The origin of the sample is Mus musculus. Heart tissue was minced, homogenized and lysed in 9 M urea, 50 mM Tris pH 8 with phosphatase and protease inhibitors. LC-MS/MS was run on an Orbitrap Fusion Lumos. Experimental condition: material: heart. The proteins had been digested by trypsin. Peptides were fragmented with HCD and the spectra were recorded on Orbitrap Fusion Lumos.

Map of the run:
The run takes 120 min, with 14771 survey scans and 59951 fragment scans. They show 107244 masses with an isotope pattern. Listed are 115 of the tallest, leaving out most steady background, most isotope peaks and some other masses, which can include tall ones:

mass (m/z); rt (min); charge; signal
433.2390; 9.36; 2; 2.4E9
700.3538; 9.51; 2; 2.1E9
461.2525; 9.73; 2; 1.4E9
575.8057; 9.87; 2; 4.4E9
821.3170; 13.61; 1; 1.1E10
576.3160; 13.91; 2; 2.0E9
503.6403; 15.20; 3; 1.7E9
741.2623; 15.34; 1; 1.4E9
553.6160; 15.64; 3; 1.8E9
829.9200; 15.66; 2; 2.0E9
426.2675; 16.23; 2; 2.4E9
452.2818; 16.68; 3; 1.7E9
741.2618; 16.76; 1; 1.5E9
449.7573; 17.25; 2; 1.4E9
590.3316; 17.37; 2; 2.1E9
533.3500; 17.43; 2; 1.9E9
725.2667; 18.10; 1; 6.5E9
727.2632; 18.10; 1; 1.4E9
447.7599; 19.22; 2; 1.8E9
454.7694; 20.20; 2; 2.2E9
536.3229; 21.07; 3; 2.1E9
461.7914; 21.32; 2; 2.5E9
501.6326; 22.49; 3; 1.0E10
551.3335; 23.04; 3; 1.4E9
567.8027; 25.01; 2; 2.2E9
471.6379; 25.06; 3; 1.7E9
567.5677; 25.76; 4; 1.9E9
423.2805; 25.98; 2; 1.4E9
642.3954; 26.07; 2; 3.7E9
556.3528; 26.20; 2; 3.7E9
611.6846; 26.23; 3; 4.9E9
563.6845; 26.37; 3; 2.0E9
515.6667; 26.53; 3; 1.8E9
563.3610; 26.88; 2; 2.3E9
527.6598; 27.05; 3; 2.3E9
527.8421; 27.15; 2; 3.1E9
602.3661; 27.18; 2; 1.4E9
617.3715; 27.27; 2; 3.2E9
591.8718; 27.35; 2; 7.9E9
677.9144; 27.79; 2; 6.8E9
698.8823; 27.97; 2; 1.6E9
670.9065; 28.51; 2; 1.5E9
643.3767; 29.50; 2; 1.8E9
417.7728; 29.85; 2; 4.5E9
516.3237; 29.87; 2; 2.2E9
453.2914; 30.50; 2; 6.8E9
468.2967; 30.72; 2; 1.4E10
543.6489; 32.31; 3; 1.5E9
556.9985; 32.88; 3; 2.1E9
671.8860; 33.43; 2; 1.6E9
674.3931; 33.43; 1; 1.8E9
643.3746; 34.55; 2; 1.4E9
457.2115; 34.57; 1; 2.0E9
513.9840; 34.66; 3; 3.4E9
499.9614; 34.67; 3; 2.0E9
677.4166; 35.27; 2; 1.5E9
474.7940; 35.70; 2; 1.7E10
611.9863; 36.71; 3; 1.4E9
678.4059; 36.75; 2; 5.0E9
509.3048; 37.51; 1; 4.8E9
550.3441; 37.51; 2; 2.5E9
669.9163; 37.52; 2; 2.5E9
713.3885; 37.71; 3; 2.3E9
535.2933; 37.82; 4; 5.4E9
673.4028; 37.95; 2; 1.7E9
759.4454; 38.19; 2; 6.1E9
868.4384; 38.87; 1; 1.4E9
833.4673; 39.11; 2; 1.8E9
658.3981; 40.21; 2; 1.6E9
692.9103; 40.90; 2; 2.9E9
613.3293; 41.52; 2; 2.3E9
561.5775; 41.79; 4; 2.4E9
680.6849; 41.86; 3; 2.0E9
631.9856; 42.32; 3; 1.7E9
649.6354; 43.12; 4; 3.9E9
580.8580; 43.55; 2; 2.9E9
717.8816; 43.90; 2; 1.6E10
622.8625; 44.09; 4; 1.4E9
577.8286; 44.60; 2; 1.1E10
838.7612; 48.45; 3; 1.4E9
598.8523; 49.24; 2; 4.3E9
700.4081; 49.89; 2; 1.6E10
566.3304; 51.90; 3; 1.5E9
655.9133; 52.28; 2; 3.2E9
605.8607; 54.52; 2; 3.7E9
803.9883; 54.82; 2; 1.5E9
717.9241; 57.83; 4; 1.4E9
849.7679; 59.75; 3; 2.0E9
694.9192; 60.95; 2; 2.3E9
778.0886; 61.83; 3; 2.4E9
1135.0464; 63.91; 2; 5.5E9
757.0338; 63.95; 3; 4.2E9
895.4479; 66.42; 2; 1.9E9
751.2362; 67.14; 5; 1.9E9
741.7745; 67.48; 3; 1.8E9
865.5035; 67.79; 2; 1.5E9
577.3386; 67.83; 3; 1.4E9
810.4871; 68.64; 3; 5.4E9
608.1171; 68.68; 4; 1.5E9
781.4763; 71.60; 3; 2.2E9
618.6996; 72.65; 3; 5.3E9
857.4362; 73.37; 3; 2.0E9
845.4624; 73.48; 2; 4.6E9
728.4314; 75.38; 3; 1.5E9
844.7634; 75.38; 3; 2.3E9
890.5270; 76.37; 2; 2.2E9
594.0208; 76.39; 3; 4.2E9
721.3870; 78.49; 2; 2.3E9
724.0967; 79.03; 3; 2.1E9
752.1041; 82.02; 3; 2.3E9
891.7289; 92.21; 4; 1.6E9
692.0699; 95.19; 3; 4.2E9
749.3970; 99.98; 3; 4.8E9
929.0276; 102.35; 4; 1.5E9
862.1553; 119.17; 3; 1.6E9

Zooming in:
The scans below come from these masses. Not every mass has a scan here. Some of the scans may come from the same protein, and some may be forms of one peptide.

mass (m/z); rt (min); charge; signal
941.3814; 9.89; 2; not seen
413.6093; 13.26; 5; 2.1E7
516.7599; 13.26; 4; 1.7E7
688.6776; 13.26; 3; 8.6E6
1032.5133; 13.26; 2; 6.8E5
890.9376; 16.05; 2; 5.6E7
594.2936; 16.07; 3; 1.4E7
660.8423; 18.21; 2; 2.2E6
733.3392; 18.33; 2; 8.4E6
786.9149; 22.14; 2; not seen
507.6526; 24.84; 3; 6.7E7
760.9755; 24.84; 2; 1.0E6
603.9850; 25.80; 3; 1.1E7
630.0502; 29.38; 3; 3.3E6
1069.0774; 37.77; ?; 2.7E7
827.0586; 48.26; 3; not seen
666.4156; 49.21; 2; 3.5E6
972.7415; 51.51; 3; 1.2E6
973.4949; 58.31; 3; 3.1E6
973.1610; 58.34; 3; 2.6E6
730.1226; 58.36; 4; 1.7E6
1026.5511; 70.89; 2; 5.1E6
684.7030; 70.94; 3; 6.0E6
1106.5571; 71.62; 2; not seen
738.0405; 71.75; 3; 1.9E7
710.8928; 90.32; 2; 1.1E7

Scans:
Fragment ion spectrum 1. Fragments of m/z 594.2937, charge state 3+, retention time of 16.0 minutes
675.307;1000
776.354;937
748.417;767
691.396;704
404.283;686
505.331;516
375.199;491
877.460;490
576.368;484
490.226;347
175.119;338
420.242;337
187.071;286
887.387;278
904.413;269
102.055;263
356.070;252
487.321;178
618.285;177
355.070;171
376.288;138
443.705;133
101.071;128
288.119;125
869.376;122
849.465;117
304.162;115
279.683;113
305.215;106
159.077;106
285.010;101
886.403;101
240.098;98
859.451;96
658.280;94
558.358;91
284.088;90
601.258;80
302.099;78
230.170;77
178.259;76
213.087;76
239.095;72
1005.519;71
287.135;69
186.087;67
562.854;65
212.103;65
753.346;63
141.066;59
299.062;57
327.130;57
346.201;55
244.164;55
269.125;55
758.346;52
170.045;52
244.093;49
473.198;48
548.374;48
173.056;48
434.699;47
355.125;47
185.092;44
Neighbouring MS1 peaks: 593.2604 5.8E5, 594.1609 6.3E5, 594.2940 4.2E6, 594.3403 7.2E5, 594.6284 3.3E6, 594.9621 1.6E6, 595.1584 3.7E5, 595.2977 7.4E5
Ions assigned: y1 = 175.119 | y2 = 304.162 | y3 = 375.199 | y4 = 490.226 | y5 = 618.285 | y6 = 675.307 | y7 = 776.354 | y8 = 904.413 | b1 = 404.283 | b2 = 505.331 | b3 = 576.368 | b4 = 691.396 | b5 = 748.417 | b6 = 877.460 | b7 = 1005.519 | y2-17 = 287.135 | y4-17 = 473.198 | y5-17 = 601.258 | y6-17 = 658.280 | y7-18 = 758.346 | y8-18 = 886.403 | y8-17 = 887.387 | y8-18^2 = 443.705 | b2-18 = 487.321 | b3-18 = 558.358 | b6-18 = 859.451 | a1 = 376.288 | a3 = 548.374 | a6 = 849.465 | internal-TG-18 = 141.066 | internal-TG = 159.077 | internal-DG = 173.056 | internal-GQ = 186.087 | internal-AD = 187.071 | internal-QD = 244.093 | internal-DGE-18 = 284.088 | internal-TAD = 288.119 | internal-DGE = 302.099 | imm(Q) = 101.071 | imm(E) = 102.055 | tag ion = 305.215
Best hit: (tmtpro)-VTADGEQTGQDAER (confidence 0.99)

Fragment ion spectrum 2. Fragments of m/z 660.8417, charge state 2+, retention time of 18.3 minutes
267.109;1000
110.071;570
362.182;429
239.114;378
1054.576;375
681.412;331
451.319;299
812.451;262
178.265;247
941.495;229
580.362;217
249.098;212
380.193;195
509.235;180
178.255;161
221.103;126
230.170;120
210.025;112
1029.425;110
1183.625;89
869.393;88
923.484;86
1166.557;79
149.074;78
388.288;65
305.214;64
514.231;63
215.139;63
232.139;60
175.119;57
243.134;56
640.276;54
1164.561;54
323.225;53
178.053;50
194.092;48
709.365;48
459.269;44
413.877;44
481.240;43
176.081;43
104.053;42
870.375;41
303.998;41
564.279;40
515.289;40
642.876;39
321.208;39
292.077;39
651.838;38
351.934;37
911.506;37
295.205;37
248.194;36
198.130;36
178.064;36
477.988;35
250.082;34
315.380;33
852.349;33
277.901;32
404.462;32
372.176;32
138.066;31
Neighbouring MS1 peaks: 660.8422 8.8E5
Ions assigned: y1 = 451.319 | y2 = 580.362 | y3 = 681.412 | y4 = 812.451 | y5 = 941.495 | y6 = 1054.576 | y7 = 1183.625 | b2 = 267.109 | b3 = 380.193 | b4 = 509.235 | b5 = 640.276 | y5-18 = 923.484 | b2-18 = 249.098 | b3-18 = 362.182 | b7-18 = 852.349 | a2 = 239.114 | a4 = 481.240 | p-18^2 = 651.838 | internal-EI-28 = 215.139 | internal-EI = 243.134 | internal-EIE = 372.176 | imm(M) = 104.053 | imm(H) = 110.071 | tag ion = 305.214
Best hit: HEIEMTEK(tmtpro) (confidence 0.99)

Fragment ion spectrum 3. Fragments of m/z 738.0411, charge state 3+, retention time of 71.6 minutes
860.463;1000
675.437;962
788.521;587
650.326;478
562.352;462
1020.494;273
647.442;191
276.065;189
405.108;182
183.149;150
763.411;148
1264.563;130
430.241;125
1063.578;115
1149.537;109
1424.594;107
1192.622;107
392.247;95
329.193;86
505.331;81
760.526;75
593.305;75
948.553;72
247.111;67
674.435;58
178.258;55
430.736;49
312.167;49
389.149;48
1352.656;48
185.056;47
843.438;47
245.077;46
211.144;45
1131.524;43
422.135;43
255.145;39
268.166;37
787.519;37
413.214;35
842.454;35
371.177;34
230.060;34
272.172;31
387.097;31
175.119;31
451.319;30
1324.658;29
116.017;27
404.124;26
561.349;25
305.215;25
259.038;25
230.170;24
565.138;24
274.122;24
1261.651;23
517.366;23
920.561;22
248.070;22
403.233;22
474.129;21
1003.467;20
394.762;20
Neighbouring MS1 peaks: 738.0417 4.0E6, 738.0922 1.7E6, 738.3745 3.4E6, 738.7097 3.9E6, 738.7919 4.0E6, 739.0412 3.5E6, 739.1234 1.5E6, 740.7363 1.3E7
Ions assigned: y1 = 175.119 | y2 = 272.172 | y3 = 329.193 | y4 = 430.241 | y5 = 593.305 | y6 = 650.326 | y7 = 763.411 | y8 = 860.463 | y8^2 = 430.736 | y9 = 1020.494 | y10 = 1149.537 | y11 = 1264.563 | y12 = 1424.594 | b1 = 392.247 | b2 = 505.331 | b3 = 562.352 | b4 = 675.437 | b5 = 788.521 | b6 = 948.553 | b7 = 1063.578 | b8 = 1192.622 | b9 = 1352.656 | y2-17 = 255.145 | y3-17 = 312.167 | y4-17 = 413.214 | y8-18 = 842.454 | y8-17 = 843.438 | y9-17 = 1003.467 | y10-18 = 1131.524 | a4 = 647.442 | a5 = 760.526 | a6 = 920.561 | a9 = 1324.658 | internal-PI-28 = 183.149 | internal-PI = 211.144 | internal-DE = 245.077 | internal-C(cam)D-28 = 248.070 | internal-PIG = 268.166 | internal-IC(cam) = 274.122 | internal-C(cam)D = 276.065 | internal-C(cam)PI = 371.177 | internal-C(cam)DE-18 = 387.097 | internal-IC(cam)D = 389.149 | internal-C(cam)DE = 405.108 | internal-C(cam)DEC(cam) = 565.138 | tag ion = 305.215
Best hit: (tmtpro)-SLGLIC(cam)DEC(cam)PIGYTGPR (confidence 0.99)

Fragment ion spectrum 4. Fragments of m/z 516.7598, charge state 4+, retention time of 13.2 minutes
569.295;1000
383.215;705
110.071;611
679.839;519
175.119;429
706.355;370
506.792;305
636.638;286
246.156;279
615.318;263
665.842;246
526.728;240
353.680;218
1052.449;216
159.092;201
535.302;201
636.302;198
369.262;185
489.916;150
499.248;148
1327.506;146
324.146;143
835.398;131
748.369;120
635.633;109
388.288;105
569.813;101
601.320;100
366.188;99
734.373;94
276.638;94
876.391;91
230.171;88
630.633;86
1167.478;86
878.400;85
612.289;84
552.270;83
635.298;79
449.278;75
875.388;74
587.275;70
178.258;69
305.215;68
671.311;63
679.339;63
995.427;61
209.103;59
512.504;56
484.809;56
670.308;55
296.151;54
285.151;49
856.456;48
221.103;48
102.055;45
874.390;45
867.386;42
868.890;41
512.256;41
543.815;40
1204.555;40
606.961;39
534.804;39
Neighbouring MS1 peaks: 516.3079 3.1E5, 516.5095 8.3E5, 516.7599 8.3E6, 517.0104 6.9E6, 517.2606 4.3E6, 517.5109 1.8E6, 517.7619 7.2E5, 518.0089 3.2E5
Ions assigned: y1 = 175.119 | y2 = 246.156 | y3 = 383.215 | y4 = 569.295 | y4^2 = 285.151 | y5 = 706.355 | y5^2 = 353.680 | y6 = 835.398 | y7 = 995.427 | y8 = 1052.449 | y8^2 = 526.728 | y9 = 1167.478 | y10 = 1327.506 | b1^2 = 369.262 | b2^2 = 449.278 | b3^2 = 506.792 | b4^2 = 535.302 | b5^2 = 615.318 | b6^2 = 679.839 | b7^2 = 748.369 | b7^3 = 499.248 | b9^3 = 606.961 | y3-17 = 366.188 | y4-17 = 552.270 | y4-17^2 = 276.638 | p-18^4 = 512.256 | p-17^4 = 512.504 | internal-HA = 209.103 | internal-HW-28 = 296.151 | internal-HW = 324.146 | imm(E) = 102.055 | imm(H) = 110.071 | imm(W) = 159.092 | tag ion = 305.215
Best hit: (tmtpro)-K(tmtpro)C(cam)DGC(cam)EHWHAR (confidence 0.99)

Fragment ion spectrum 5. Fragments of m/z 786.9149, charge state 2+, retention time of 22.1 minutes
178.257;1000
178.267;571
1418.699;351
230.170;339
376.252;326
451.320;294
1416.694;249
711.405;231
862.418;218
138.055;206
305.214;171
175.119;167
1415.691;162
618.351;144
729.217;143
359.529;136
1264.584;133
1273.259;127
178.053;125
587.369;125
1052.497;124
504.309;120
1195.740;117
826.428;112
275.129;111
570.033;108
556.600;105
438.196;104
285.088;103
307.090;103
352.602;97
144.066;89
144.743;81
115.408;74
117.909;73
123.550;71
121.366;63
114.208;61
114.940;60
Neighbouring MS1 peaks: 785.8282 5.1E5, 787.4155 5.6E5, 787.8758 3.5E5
Ions assigned: y1 = 451.320 | y3 = 711.405 | y4 = 826.428 | b1 = 376.252 | b2 = 504.309 | b3 = 618.351 | b5 = 862.418 | y6-17 = 1052.497 | tag ion = 305.214
Best hit: (tmtpro)-AQNEDMEK(tmtpro) (confidence 0.99)

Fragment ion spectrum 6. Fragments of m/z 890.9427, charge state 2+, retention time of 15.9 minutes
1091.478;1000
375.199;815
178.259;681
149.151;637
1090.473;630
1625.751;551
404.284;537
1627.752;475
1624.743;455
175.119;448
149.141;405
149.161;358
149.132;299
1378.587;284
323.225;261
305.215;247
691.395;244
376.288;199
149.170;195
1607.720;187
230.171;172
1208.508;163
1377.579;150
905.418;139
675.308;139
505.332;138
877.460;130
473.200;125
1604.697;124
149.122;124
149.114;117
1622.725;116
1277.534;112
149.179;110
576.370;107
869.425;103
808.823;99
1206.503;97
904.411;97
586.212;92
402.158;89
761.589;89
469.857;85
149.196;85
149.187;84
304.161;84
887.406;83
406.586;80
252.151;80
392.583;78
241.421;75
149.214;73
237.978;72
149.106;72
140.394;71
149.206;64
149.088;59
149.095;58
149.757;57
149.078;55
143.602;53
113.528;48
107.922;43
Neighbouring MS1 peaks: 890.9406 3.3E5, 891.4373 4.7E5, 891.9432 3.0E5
Same neutral mass as scan 1, at another charge and at about the same time. The peaks in common include that scan's b3, b4, b6, y1, y2, y3, y6 and y8.
Ions assigned: y1 = 175.119 | y2 = 304.161 | y3 = 375.199 | y6 = 675.308 | y8 = 904.411 | y10 = 1090.473 | y13 = 1377.579 | b1 = 404.284 | b2 = 505.332 | b3 = 576.370 | b4 = 691.395 | b6 = 877.460 | y4-17 = 473.200 | a1 = 376.288 | tag ion = 305.215
Best hit: (tmtpro)-VTADGEQTGQDAER (confidence 0.90)

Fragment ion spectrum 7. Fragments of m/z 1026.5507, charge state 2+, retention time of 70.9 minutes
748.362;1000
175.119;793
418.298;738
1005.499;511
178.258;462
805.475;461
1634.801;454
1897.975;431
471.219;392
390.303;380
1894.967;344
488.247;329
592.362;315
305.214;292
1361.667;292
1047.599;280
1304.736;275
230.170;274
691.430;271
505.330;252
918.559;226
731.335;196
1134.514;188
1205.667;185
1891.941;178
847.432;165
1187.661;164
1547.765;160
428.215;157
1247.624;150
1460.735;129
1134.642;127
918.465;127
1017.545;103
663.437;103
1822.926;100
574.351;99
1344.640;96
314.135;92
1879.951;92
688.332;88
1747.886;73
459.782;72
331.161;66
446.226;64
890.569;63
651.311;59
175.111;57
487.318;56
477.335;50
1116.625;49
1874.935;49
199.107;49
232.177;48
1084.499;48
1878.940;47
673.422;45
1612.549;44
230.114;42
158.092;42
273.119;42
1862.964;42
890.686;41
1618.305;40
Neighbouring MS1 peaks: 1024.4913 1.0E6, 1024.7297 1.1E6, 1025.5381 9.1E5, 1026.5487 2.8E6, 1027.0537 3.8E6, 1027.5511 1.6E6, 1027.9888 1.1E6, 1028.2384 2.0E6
Ions assigned: y1 = 175.119 | y4 = 488.247 | y5 = 651.311 | y6 = 748.362 | y7 = 847.432 | y8 = 918.465 | y9 = 1005.499 | y11 = 1247.624 | y12 = 1361.667 | y13 = 1460.735 | y14 = 1547.765 | y15 = 1634.801 | b1 = 418.298 | b2 = 505.330 | b3 = 592.362 | b4 = 691.430 | b5 = 805.475 | b6 = 918.559 | b7 = 1047.599 | b9 = 1205.667 | b10 = 1304.736 | y1-17 = 158.092 | y2-17 = 273.119 | y4-17 = 471.219 | y6-17 = 731.335 | y12-17 = 1344.640 | b2-18 = 487.318 | b3-18 = 574.351 | b4-18 = 673.422 | b8-18 = 1116.625 | b9-18 = 1187.661 | a1 = 390.303 | a2 = 477.335 | a4 = 663.437 | p-18^2 = 1017.545 | internal-PT = 199.107 | internal-PTD = 314.135 | tag ion = 305.214
Best hit: (tmtpro)-LSSVNLESAVPYPTDR (confidence 0.99)

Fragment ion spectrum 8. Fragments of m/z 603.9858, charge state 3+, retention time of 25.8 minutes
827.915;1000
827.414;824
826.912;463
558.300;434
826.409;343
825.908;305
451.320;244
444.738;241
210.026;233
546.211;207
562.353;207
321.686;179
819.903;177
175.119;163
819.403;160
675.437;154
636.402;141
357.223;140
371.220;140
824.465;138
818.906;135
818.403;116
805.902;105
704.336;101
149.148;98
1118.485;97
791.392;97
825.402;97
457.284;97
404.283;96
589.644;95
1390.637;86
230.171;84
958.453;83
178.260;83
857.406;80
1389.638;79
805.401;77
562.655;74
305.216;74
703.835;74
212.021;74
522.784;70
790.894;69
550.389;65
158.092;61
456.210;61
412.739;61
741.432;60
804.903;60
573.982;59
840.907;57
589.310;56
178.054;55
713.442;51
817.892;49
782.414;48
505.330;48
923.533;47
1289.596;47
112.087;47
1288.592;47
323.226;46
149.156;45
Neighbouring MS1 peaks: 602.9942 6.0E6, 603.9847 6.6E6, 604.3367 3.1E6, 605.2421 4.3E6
Ions assigned: y1 = 175.119 | y6 = 558.300 | y13^2 = 703.835 | b1 = 404.283 | b2 = 505.330 | b3 = 562.353 | b4 = 675.437 | y1-17 = 158.092 | y8-17 = 857.406 | y9-17 = 958.453 | y10-17 = 1118.485 | y12-17 = 1288.592 | y13-17 = 1389.638 | imm(R-17) = 112.087 | tag ion = 305.216 | y13^2 M+1 = 704.336 | y12-17 M+1 = 1289.596 | y13-17 M+1 = 1390.637
Best hit: (tmtpro)-VTGLC(cam)TC(cam)RPGATGR (confidence 0.90)

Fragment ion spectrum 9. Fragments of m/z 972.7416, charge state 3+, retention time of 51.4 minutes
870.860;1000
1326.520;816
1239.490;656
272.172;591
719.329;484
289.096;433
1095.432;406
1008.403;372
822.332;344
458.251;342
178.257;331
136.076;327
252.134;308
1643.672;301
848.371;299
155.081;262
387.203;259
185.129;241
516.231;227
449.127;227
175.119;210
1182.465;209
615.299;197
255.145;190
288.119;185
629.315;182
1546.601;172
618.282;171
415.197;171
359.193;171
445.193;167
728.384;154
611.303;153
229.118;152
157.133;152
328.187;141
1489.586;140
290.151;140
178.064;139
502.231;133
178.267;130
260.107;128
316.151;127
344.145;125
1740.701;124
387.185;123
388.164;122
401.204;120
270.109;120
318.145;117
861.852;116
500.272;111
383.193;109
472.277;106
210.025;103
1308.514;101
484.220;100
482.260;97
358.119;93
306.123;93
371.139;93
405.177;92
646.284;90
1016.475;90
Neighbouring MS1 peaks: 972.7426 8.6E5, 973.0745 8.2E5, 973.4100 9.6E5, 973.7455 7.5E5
Ions assigned: y1 = 175.119 | y2 = 272.172 | y3 = 458.251 | y4 = 618.282 | y5 = 719.329 | y6 = 848.371 | y7 = 1008.403 | y8 = 1095.432 | y9 = 1182.465 | y10 = 1239.490 | y11 = 1326.520 | y12 = 1489.586 | y13 = 1546.601 | y14 = 1643.672 | y14^2 = 822.332 | y15 = 1740.701 | y15^2 = 870.860 | b2 = 185.129 | b4 = 401.204 | b5 = 500.272 | b6 = 629.315 | b7 = 728.384 | b9 = 1016.475 | y2-17 = 255.145 | y11-18 = 1308.514 | y15-18^2 = 861.852 | b4-18 = 383.193 | b5-18 = 482.260 | b6-18 = 611.303 | a2 = 157.133 | a5 = 472.277 | internal-PG = 155.081 | internal-VE = 229.118 | internal-PPG = 252.134 | internal-VC(cam) = 260.107 | internal-ATD-18 = 270.109 | internal-ATD = 288.119 | internal-C(cam)Q = 289.096 | internal-TDV = 316.151 | internal-PGY = 318.145 | internal-VEV = 328.187 | internal-DVE = 344.145 | internal-ATDV = 387.185 | internal-VC(cam)Q = 388.164 | internal-PGYS = 405.177 | internal-PPGY = 415.197 | internal-TDVE = 445.193 | internal-C(cam)QC(cam) = 449.127 | internal-PPGYS = 502.231 | imm(Y) = 136.076
Best hit: IATDVEVC(cam)QC(cam)PPGYSGSSC(cam)ETC(cam)WPR (confidence 0.99)

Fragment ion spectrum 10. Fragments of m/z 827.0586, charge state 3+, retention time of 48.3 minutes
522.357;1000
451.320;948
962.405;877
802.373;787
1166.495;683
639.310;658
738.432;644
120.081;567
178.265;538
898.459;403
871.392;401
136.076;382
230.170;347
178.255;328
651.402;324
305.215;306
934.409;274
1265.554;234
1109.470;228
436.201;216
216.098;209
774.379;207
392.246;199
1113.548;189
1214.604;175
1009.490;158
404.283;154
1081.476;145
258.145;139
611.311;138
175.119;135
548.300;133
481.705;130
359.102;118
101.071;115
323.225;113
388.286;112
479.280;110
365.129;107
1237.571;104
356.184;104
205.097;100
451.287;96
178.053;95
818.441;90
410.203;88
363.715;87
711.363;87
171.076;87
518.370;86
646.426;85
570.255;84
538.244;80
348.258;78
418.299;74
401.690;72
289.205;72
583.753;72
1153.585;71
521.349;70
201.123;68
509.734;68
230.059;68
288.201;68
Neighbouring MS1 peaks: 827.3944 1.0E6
Ions assigned: y1 = 451.320 | y2 = 522.357 | y3 = 651.402 | y4 = 738.432 | y5 = 898.459 | y7 = 1113.548 | y8 = 1214.604 | b1 = 392.246 | b2 = 479.280 | b3 = 639.310 | b4 = 802.373 | b5 = 962.405 | b6 = 1109.470 | b7 = 1166.495 | b8 = 1265.554 | y6-17 = 1009.490 | a2 = 451.287 | a3 = 611.311 | a4 = 774.379 | a5 = 934.409 | a6 = 1081.476 | a8 = 1237.571 | internal-VT = 201.123 | internal-FG = 205.097 | internal-SQ = 216.098 | internal-GVT = 258.145 | internal-C(cam)FG = 365.129 | imm(Q) = 101.071 | imm(F) = 120.081 | imm(Y) = 136.076 | tag ion = 305.215
Best hit: (tmtpro)-SSC(cam)YC(cam)FGVTSQC(cam)SEAK(tmtpro) (confidence 0.99)

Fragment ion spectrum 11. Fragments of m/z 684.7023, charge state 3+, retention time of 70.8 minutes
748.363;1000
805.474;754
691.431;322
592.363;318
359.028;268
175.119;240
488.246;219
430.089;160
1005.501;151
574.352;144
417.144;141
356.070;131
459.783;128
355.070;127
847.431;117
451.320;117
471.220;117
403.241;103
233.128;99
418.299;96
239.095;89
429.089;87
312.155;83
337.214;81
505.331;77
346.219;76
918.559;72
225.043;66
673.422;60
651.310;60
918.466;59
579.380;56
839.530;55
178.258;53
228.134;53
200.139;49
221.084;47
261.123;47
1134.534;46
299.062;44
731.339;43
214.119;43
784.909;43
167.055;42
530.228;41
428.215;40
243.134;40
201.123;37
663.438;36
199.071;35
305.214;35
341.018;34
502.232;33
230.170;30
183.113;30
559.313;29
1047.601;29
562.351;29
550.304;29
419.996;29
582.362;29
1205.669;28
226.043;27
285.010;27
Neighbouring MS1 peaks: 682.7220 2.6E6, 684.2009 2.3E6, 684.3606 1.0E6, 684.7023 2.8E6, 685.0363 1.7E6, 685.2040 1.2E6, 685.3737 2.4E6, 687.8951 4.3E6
The same neutral mass as scan 7, at another charge and at about the same time. Shared peaks include that scan's b9, y1, y4, y5, y6, y7, y8 and y9.
Ions assigned: y1 = 175.119 | y4 = 488.246 | y5 = 651.310 | y6 = 748.363 | y7 = 847.431 | y8 = 918.466 | y9 = 1005.501 | y10 = 1134.534 | b1 = 418.299 | b2 = 505.331 | b3 = 592.363 | b4 = 691.431 | b5 = 805.474 | b6 = 918.559 | b7 = 1047.601 | b9 = 1205.669 | y4-17 = 471.220 | y6-17 = 731.339 | b3-18 = 574.352 | b4-18 = 673.422 | a4 = 663.438 | internal-NL-28 = 200.139 | internal-VN = 214.119 | internal-NL = 228.134 | internal-PY-28 = 233.128 | internal-LE = 243.134 | internal-PY = 261.123 | tag ion = 305.214
Best hit: (tmtpro)-LSSVNLESAVPYPTDR (confidence 0.99)

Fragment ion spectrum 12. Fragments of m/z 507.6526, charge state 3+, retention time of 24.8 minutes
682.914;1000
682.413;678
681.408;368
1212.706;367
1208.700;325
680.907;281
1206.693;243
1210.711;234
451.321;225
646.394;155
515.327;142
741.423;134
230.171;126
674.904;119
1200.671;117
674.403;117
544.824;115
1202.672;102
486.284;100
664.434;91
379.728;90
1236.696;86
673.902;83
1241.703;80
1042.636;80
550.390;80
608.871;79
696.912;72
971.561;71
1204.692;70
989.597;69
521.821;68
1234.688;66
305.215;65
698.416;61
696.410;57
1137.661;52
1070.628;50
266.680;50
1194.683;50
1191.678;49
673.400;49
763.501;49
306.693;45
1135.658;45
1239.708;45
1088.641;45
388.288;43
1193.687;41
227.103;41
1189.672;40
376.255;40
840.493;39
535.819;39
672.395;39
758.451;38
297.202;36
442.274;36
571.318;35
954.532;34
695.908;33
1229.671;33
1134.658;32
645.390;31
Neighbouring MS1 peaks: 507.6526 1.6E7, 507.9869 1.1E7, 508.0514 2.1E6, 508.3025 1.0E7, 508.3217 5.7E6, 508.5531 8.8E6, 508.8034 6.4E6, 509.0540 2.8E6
Ions assigned: y1 = 451.321 | y2 = 550.390 | y3 = 664.434 | y4 = 763.501 | y6 = 989.597 | b1 = 376.255 | b2^2 = 266.680 | b4 = 758.451 | b4^2 = 379.728 | b6 = 971.561 | b6^2 = 486.284 | b7 = 1070.628 | b7^2 = 535.819 | b2-17 = 515.327 | b3-17^2 = 306.693 | b4-17 = 741.423 | b5-17 = 840.493 | b6-17 = 954.532 | a7 = 1042.636 | tag ion = 305.215
Best hit: (tmtpro)-ARPEVNVK(tmtpro) (confidence 0.99)

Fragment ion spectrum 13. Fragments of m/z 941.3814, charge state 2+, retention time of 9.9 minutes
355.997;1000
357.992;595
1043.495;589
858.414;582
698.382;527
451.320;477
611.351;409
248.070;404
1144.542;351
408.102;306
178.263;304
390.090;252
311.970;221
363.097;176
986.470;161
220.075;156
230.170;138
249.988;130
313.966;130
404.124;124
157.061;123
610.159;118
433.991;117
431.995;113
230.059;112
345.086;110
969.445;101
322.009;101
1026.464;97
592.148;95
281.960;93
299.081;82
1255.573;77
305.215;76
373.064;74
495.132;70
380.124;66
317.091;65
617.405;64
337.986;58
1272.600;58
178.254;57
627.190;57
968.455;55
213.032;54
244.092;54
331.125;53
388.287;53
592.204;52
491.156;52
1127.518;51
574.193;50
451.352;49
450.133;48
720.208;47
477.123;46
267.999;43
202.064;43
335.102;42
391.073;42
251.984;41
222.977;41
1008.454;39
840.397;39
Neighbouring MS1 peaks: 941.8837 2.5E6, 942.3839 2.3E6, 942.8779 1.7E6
Ions assigned: y1 = 451.320 | y2 = 611.351 | y3 = 698.382 | y4 = 858.414 | y5 = 986.470 | y6 = 1043.495 | y7 = 1144.542 | y8 = 1272.600 | b2 = 248.070 | b3 = 408.102 | b4 = 495.132 | b5 = 610.159 | y4-18 = 840.397 | y5-18 = 968.455 | y5-17 = 969.445 | y6-17 = 1026.464 | y7-17 = 1127.518 | y8-17 = 1255.573 | b2-18 = 230.059 | b3-18 = 390.090 | b4-18 = 477.123 | b5-18 = 592.148 | b6-18 = 720.208 | a2 = 220.075 | internal-DQ = 244.092 | internal-SC(cam)S-18 = 317.091 | internal-SDQ = 331.125 | internal-SC(cam)S = 335.102 | internal-C(cam)SD-18 = 345.086 | internal-C(cam)SD = 363.097 | internal-C(cam)SDQ = 491.156 | tag ion = 305.215
Best hit: C(cam)SC(cam)SDQTGQC(cam)SC(cam)K(tmtpro) (confidence 0.99)

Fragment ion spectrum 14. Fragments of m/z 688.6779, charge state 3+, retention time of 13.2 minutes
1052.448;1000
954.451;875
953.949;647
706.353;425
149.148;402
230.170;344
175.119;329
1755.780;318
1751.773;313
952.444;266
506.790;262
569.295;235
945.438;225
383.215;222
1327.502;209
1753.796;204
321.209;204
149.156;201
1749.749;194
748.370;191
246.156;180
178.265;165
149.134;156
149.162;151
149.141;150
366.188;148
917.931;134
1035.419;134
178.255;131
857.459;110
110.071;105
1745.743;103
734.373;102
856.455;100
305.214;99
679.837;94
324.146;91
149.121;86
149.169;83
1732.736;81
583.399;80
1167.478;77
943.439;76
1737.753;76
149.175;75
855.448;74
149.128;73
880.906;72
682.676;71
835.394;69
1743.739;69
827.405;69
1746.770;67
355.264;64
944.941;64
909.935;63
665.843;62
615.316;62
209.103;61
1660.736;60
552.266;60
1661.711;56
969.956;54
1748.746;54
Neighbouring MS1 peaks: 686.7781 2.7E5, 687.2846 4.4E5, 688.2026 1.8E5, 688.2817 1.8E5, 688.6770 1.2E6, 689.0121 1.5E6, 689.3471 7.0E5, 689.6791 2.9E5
The same neutral mass as scan 4, at another charge and at about the same time. Shared peaks include scan 4's y2, y3, y4, y5, y6, y8, y9 and y10.
Ions assigned: y1 = 175.119 | y2 = 246.156 | y3 = 383.215 | y4 = 569.295 | y5 = 706.353 | y6 = 835.394 | y8 = 1052.448 | y9 = 1167.478 | y10 = 1327.502 | b3^2 = 506.790 | b5^2 = 615.316 | b6^2 = 679.837 | b7^2 = 748.370 | b9^2 = 909.935 | y3-17 = 366.188 | y4-17 = 552.266 | y8-17 = 1035.419 | p-18^3 = 682.676 | imm(H) = 110.071 | tag ion = 305.214
Best hit: (tmtpro)-K(tmtpro)C(cam)DGC(cam)EHWHAR (confidence 0.99)

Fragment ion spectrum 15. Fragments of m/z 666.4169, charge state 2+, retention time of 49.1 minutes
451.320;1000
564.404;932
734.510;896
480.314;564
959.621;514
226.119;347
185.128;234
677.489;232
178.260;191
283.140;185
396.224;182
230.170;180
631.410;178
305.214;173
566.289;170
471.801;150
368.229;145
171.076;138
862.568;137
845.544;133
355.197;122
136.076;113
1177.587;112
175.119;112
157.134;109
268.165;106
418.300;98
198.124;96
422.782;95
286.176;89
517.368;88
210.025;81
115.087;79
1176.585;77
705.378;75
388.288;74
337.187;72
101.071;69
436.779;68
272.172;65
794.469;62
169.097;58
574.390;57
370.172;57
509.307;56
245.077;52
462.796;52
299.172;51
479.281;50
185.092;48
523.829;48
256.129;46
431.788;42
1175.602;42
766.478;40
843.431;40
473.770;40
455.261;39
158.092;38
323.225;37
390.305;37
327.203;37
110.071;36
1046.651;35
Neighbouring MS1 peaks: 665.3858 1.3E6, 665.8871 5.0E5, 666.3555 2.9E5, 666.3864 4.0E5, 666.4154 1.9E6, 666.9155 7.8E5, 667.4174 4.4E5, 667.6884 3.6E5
Ions assigned: y1 = 451.320 | y2 = 564.404 | y3 = 677.489 | y4 = 734.510 | y5 = 862.568 | y5^2 = 431.788 | y6 = 959.621 | y6^2 = 480.314 | y7 = 1046.651 | y7^2 = 523.829 | b2 = 185.128 | b3 = 286.176 | y5-17 = 845.544 | y6-17^2 = 471.801 | b3-18 = 268.165 | b4-18 = 355.197 | a2 = 157.134 | internal-SP = 185.092 | internal-PQ-28 = 198.124 | internal-PQ = 226.119 | internal-PQG = 283.140 | internal-QGL = 299.172 | internal-SPQG = 370.172 | internal-PQGL = 396.224 | internal-PQGLL = 509.307 | imm(Q) = 101.071 | tag ion = 305.214
Best hit: LATSPQGLLK(tmtpro) (confidence 0.99)

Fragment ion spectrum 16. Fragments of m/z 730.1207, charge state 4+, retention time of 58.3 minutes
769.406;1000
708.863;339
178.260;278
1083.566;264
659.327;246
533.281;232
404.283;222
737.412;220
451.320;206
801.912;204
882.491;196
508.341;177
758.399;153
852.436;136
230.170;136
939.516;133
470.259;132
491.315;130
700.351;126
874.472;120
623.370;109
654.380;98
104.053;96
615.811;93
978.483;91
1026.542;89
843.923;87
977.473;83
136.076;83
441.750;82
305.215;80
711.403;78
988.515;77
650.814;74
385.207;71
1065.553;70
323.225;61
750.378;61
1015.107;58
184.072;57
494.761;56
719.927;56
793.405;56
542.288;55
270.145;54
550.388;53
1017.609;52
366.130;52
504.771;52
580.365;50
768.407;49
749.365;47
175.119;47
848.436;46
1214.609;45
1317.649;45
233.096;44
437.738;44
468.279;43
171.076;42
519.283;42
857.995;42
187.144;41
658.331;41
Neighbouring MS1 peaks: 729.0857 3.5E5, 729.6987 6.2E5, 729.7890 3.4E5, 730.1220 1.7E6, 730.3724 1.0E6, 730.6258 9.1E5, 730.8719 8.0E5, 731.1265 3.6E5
Ions assigned: y1 = 451.320 | y2 = 508.341 | y3 = 623.370 | y4 = 737.412 | y5 = 874.472 | y5^2 = 437.738 | y6 = 988.515 | y6^2 = 494.761 | y8^2 = 615.811 | y9 = 1317.649 | y9^2 = 659.327 | y10^2 = 708.863 | y11^2 = 758.399 | y12^2 = 801.912 | y13^2 = 852.436 | b1 = 404.283 | b2 = 491.315 | b3 = 654.380 | b4 = 769.406 | b5 = 882.491 | b6 = 939.516 | b7 = 1026.542 | b8 = 1083.566 | b9 = 1214.609 | y9-17^2 = 650.814 | y10-17^2 = 700.351 | y12-17^2 = 793.405 | y13-17^2 = 843.923 | b8-18 = 1065.553 | internal-MT = 233.096 | internal-SYD = 366.130 | imm(M) = 104.053 | imm(Y) = 136.076 | tag ion = 305.215
Best hit: (tmtpro)-VSYDLGSGMTSVVSNQNHNDGK(tmtpro) (confidence 0.99)

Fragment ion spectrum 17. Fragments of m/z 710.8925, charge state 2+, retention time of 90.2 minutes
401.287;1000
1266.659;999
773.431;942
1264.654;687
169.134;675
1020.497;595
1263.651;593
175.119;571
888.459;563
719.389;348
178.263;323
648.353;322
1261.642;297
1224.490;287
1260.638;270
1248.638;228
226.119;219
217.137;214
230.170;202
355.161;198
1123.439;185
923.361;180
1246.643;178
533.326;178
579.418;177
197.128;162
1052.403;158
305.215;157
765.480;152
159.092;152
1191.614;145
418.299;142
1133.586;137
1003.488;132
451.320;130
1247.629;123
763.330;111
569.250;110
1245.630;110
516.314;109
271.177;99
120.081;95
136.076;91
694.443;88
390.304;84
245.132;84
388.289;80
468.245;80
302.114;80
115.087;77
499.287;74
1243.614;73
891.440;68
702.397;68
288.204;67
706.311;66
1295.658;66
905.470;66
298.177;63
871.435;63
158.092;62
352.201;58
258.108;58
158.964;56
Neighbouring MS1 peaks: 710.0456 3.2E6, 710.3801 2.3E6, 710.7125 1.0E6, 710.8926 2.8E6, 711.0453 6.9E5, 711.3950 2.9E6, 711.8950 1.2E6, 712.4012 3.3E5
Ions assigned: y1 = 175.119 | y2 = 288.204 | y3 = 401.287 | y4 = 516.314 | y5 = 702.397 | y6 = 773.431 | y7 = 888.459 | y8 = 1003.488 | b1 = 418.299 | b2 = 533.326 | b3 = 648.353 | b4 = 719.389 | b5 = 905.470 | b6 = 1020.497 | b7 = 1133.586 | y1-17 = 158.092 | y2-17 = 271.177 | y4-17 = 499.287 | y7-17 = 871.435 | a1 = 390.304 | internal-WD = 302.114 | imm(W) = 159.092 | tag ion = 305.215
Best hit: (tmtpro)-LDDAWDLLR (confidence 0.99)

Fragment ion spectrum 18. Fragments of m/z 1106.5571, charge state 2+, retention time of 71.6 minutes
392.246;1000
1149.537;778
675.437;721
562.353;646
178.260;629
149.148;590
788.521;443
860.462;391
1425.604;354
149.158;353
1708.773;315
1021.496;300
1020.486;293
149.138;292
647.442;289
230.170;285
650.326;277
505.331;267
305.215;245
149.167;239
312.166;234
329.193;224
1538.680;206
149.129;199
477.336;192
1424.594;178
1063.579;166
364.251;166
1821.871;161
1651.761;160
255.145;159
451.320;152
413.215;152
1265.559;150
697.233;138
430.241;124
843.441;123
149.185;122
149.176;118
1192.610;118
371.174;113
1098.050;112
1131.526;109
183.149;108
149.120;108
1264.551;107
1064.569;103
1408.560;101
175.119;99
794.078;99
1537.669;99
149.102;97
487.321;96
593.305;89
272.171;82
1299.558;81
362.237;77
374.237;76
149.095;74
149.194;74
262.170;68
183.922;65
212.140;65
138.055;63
Same neutral mass as scan 3, in a different charge state and at about the same time. Shared peaks include that scan's y3, y4, y5, y6, y8, y9, y10 and y12.
Ions assigned: y1 = 175.119 | y2 = 272.171 | y3 = 329.193 | y4 = 430.241 | y5 = 593.305 | y6 = 650.326 | y8 = 860.462 | y9 = 1020.486 | y10 = 1149.537 | y12 = 1424.594 | y13 = 1537.669 | b1 = 392.246 | b2 = 505.331 | b3 = 562.353 | b4 = 675.437 | b5 = 788.521 | b7 = 1063.579 | b8 = 1192.610 | y2-17 = 255.145 | y3-17 = 312.166 | y4-17 = 413.215 | y8-17 = 843.441 | y10-18 = 1131.526 | b2-18 = 487.321 | a1 = 364.251 | a2 = 477.336 | a4 = 647.442 | p-17^2 = 1098.050 | internal-C(cam)PI = 371.174 | tag ion = 305.215 | y9 M+1 = 1021.496
Best hit: (tmtpro)-SLGLIC(cam)DEC(cam)PIGYTGPR (confidence 0.99)

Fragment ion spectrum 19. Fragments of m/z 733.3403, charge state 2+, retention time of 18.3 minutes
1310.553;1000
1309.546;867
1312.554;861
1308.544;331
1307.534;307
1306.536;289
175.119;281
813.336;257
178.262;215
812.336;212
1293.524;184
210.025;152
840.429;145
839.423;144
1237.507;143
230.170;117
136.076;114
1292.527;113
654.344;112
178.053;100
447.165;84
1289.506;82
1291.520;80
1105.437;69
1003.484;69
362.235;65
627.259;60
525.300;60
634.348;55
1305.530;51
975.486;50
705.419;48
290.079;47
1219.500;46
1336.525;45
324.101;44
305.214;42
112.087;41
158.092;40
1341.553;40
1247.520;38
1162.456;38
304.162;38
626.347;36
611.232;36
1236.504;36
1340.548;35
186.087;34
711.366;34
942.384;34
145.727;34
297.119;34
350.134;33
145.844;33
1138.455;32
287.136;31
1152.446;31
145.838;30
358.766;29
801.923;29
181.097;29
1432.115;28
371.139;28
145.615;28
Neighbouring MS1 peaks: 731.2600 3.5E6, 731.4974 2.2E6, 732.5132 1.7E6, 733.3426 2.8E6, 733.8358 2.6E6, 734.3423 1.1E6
Ions assigned: y1 = 175.119 | y2 = 304.162 | y4 = 627.259 | y6 = 812.336 | b1 = 362.235 | b2 = 525.300 | b3 = 654.344 | b4 = 711.366 | b5 = 839.423 | y1-17 = 158.092 | y2-17 = 287.136 | y3-17 = 447.165 | a3 = 626.347 | imm(R-17) = 112.087 | imm(Y) = 136.076 | tag ion = 305.214 | b5 M+1 = 840.429
Best hit: (tmtpro)-GYEGQYC(cam)ER (confidence 0.99)

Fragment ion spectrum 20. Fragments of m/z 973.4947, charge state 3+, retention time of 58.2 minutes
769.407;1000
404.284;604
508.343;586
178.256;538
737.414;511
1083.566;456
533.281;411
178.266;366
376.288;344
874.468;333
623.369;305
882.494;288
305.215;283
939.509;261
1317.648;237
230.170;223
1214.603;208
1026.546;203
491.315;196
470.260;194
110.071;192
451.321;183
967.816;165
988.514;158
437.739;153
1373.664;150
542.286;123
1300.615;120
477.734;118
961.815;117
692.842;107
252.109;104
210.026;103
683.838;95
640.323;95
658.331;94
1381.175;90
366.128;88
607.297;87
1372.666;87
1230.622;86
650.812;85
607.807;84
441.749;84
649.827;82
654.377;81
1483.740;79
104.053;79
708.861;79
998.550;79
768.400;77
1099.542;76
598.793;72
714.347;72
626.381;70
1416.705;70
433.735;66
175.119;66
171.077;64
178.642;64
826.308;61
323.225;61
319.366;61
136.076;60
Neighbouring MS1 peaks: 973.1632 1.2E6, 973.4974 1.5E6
Ions assigned: y1 = 451.321 | y2 = 508.343 | y3 = 623.369 | y4 = 737.414 | y5 = 874.468 | y5^2 = 437.739 | y6 = 988.514 | y8 = 1230.622 | y9 = 1317.648 | y10 = 1416.705 | y10^2 = 708.861 | b1 = 404.284 | b2 = 491.315 | b3 = 654.377 | b4 = 769.407 | b5 = 882.494 | b6 = 939.509 | b7 = 1026.546 | b8 = 1083.566 | b9 = 1214.603 | y7-17 = 1099.542 | y8-17^2 = 607.297 | y9-17 = 1300.615 | y9-17^2 = 650.812 | b12-18 = 1483.740 | a1 = 376.288 | a3 = 626.381 | a7 = 998.550 | internal-NH = 252.109 | internal-SYD = 366.128 | imm(M) = 104.053 | imm(H) = 110.071 | imm(Y) = 136.076 | tag ion = 305.215
Best hit: (tmtpro)-VSYDLGSGMTSVVSNQNHNDGK(tmtpro) via the M+1 peak (confidence 0.99)

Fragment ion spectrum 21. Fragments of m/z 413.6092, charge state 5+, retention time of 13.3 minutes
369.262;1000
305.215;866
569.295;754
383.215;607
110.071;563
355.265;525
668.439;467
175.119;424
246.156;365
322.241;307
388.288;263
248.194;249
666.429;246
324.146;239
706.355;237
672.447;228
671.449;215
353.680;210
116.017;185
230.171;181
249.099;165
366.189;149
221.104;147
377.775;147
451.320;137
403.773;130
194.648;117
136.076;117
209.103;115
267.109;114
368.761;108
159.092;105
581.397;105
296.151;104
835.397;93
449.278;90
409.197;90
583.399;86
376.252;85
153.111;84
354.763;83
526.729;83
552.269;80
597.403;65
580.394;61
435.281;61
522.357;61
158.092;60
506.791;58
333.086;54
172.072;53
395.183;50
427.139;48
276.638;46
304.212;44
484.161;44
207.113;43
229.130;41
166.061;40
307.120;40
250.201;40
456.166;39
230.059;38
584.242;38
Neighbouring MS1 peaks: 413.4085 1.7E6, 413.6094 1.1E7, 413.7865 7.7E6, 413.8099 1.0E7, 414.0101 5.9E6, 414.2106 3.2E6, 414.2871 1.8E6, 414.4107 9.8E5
The same neutral mass as scan 4, in a different charge state and at about the same time. Recurring here: that scan's y1, y2, y3, y4, y5, y5^2, y6 and y8^2.
Ions assigned: y1 = 175.119 | y2 = 246.156 | y3 = 383.215 | y4 = 569.295 | y5 = 706.355 | y5^2 = 353.680 | y6 = 835.397 | y8^2 = 526.729 | y9^2 = 584.242 | b1^2 = 369.262 | b2^2 = 449.278 | b3^2 = 506.791 | y1-17 = 158.092 | y2-17 = 229.130 | y3-17 = 366.189 | y4-17 = 552.269 | y4-17^2 = 276.638 | y6-18^2 = 409.197 | internal-HA = 209.103 | internal-EH-18 = 249.099 | internal-EH = 267.109 | internal-HW-28 = 296.151 | internal-HW = 324.146 | internal-C(cam)DG = 333.086 | internal-WHA = 395.183 | internal-C(cam)EH = 427.139 | internal-GC(cam)EH = 484.161 | imm(H) = 110.071 | imm(W) = 159.092 | tag ion = 305.215
Best hit: (tmtpro)-K(tmtpro)C(cam)DGC(cam)EHWHAR (confidence 0.99)

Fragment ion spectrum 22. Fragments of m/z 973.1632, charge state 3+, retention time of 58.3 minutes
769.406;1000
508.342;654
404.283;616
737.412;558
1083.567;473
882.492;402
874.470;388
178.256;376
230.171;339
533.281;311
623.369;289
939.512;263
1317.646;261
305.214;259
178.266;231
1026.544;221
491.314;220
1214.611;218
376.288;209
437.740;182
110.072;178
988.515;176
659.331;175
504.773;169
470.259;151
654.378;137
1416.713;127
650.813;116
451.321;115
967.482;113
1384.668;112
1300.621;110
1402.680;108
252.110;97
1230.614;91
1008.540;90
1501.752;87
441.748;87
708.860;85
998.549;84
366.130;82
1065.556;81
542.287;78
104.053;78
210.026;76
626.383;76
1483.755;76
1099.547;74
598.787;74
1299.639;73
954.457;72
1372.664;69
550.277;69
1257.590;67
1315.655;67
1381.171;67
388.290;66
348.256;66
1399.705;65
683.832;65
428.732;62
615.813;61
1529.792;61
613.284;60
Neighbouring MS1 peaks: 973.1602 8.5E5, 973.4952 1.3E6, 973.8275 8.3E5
The same neutral mass as scan 16, at another charge and at about the same time. The peaks in common include scan 16's y4, y5, y5^2, y6, y8^2, y9, y9^2 and y10^2.
Ions assigned: y1 = 451.321 | y2 = 508.342 | y3 = 623.369 | y4 = 737.412 | y5 = 874.470 | y5^2 = 437.740 | y6 = 988.515 | y8 = 1230.614 | y8^2 = 615.813 | y9 = 1317.646 | y9^2 = 659.331 | y10 = 1416.713 | y10^2 = 708.860 | y21^2 = 1257.590 | b1 = 404.283 | b2 = 491.314 | b3 = 654.378 | b4 = 769.406 | b5 = 882.492 | b6 = 939.512 | b7 = 1026.544 | b8 = 1083.567 | b9 = 1214.611 | b10 = 1315.655 | b11 = 1402.680 | b12 = 1501.752 | y5-18^2 = 428.732 | y7-17 = 1099.547 | y7-17^2 = 550.277 | y9-18 = 1299.639 | y9-17 = 1300.621 | y9-17^2 = 650.813 | b7-18 = 1008.540 | b8-18 = 1065.556 | b11-18 = 1384.668 | b12-18 = 1483.755 | a1 = 376.288 | a3 = 626.383 | a7 = 998.549 | p-17^3 = 967.482 | internal-NH = 252.110 | internal-SYD = 366.130 | imm(M) = 104.053 | imm(H) = 110.072 | tag ion = 305.214
Best hit: (tmtpro)-VSYDLGSGMTSVVSNQNHNDGK(tmtpro) (confidence 0.99)

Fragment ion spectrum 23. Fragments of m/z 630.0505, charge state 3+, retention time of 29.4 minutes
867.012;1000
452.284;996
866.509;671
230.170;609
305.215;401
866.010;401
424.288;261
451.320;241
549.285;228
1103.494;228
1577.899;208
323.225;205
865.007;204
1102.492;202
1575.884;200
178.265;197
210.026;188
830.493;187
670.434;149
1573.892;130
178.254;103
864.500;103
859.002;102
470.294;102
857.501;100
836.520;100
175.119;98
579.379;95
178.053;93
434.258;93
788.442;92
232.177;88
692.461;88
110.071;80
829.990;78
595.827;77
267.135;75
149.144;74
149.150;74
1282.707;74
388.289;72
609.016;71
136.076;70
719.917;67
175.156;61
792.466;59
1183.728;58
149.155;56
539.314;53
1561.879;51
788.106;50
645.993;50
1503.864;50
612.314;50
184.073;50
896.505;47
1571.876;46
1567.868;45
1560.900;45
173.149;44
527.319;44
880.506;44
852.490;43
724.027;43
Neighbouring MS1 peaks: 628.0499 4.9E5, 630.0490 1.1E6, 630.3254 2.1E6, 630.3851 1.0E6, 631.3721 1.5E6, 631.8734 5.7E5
Ions assigned: y1 = 451.320 | y2 = 579.379 | y3 = 692.461 | y5 = 836.520 | y7^2 = 670.434 | b1 = 434.258 | b2 = 549.285 | tag ion = 305.215
Best hit: (tmtpro)-EDAK(tmtpro)GSLQK(tmtpro) (confidence 0.90)

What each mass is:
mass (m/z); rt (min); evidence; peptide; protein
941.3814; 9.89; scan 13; C(cam)SC(cam)SDQTGQC(cam)SC(cam)K(tmtpro); Lama2
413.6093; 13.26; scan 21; (tmtpro)-K(tmtpro)C(cam)DGC(cam)EHWHAR; Lama2
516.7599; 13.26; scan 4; (tmtpro)-K(tmtpro)C(cam)DGC(cam)EHWHAR; Lama2
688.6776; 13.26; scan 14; (tmtpro)-K(tmtpro)C(cam)DGC(cam)EHWHAR; Lama2
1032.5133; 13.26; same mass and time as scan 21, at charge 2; (tmtpro)-K(tmtpro)C(cam)DGC(cam)EHWHAR; Lama2
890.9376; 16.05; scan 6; (tmtpro)-VTADGEQTGQDAER; Lama2
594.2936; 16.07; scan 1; (tmtpro)-VTADGEQTGQDAER; Lama2
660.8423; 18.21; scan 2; HEIEMTEK(tmtpro); Lama2
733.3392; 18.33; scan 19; (tmtpro)-GYEGQYC(cam)ER; Lama2 (or a close relative)
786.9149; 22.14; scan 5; (tmtpro)-AQNEDMEK(tmtpro); Lama2
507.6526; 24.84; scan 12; (tmtpro)-ARPEVNVK(tmtpro); Lama2
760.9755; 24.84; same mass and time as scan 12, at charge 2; (tmtpro)-ARPEVNVK(tmtpro); Lama2
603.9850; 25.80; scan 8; (tmtpro)-VTGLC(cam)TC(cam)RPGATGR; Lama2
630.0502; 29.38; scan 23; (tmtpro)-EDAK(tmtpro)GSLQK(tmtpro); Lama2
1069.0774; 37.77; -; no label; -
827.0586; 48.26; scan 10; (tmtpro)-SSC(cam)YC(cam)FGVTSQC(cam)SEAK(tmtpro); Lama2
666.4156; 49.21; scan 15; LATSPQGLLK(tmtpro); Lama2
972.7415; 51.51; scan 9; IATDVEVC(cam)QC(cam)PPGYSGSSC(cam)ETC(cam)WPR; Lama2
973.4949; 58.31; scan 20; (tmtpro)-VSYDLGSGMTSVVSNQNHNDGK(tmtpro) via the M+1 peak; Lama2
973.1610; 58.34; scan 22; (tmtpro)-VSYDLGSGMTSVVSNQNHNDGK(tmtpro); Lama2
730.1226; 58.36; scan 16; (tmtpro)-VSYDLGSGMTSVVSNQNHNDGK(tmtpro); Lama2
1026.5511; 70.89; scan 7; (tmtpro)-LSSVNLESAVPYPTDR; Lama2
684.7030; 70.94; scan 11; (tmtpro)-LSSVNLESAVPYPTDR; Lama2
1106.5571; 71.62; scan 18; (tmtpro)-SLGLIC(cam)DEC(cam)PIGYTGPR; Lama2
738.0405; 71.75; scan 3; (tmtpro)-SLGLIC(cam)DEC(cam)PIGYTGPR; Lama2
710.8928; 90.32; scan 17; (tmtpro)-LDDAWDLLR; Lama2

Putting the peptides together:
- Scans 1, 2, 3, 4, 5, 6, 7, 8, 9, 10, 11, 12, 13, 14, 15, 16, 17, 18, 19, 20, 21, 22 and 23: 16 peptides of Laminin subunit alpha-2 (Lama2, Q60675). These scans cover residues 696-711, 713-737, 823-839, 1121-1133, 1160-1175, 1298-1305, 1496-1504, 1538-1562, 1653-1666, 1759-1766, 1779-1787, 1951-1969, 2396-2417 and 2479-2486 of its 3118 residues. 1 of the peptides could also come from a close relative.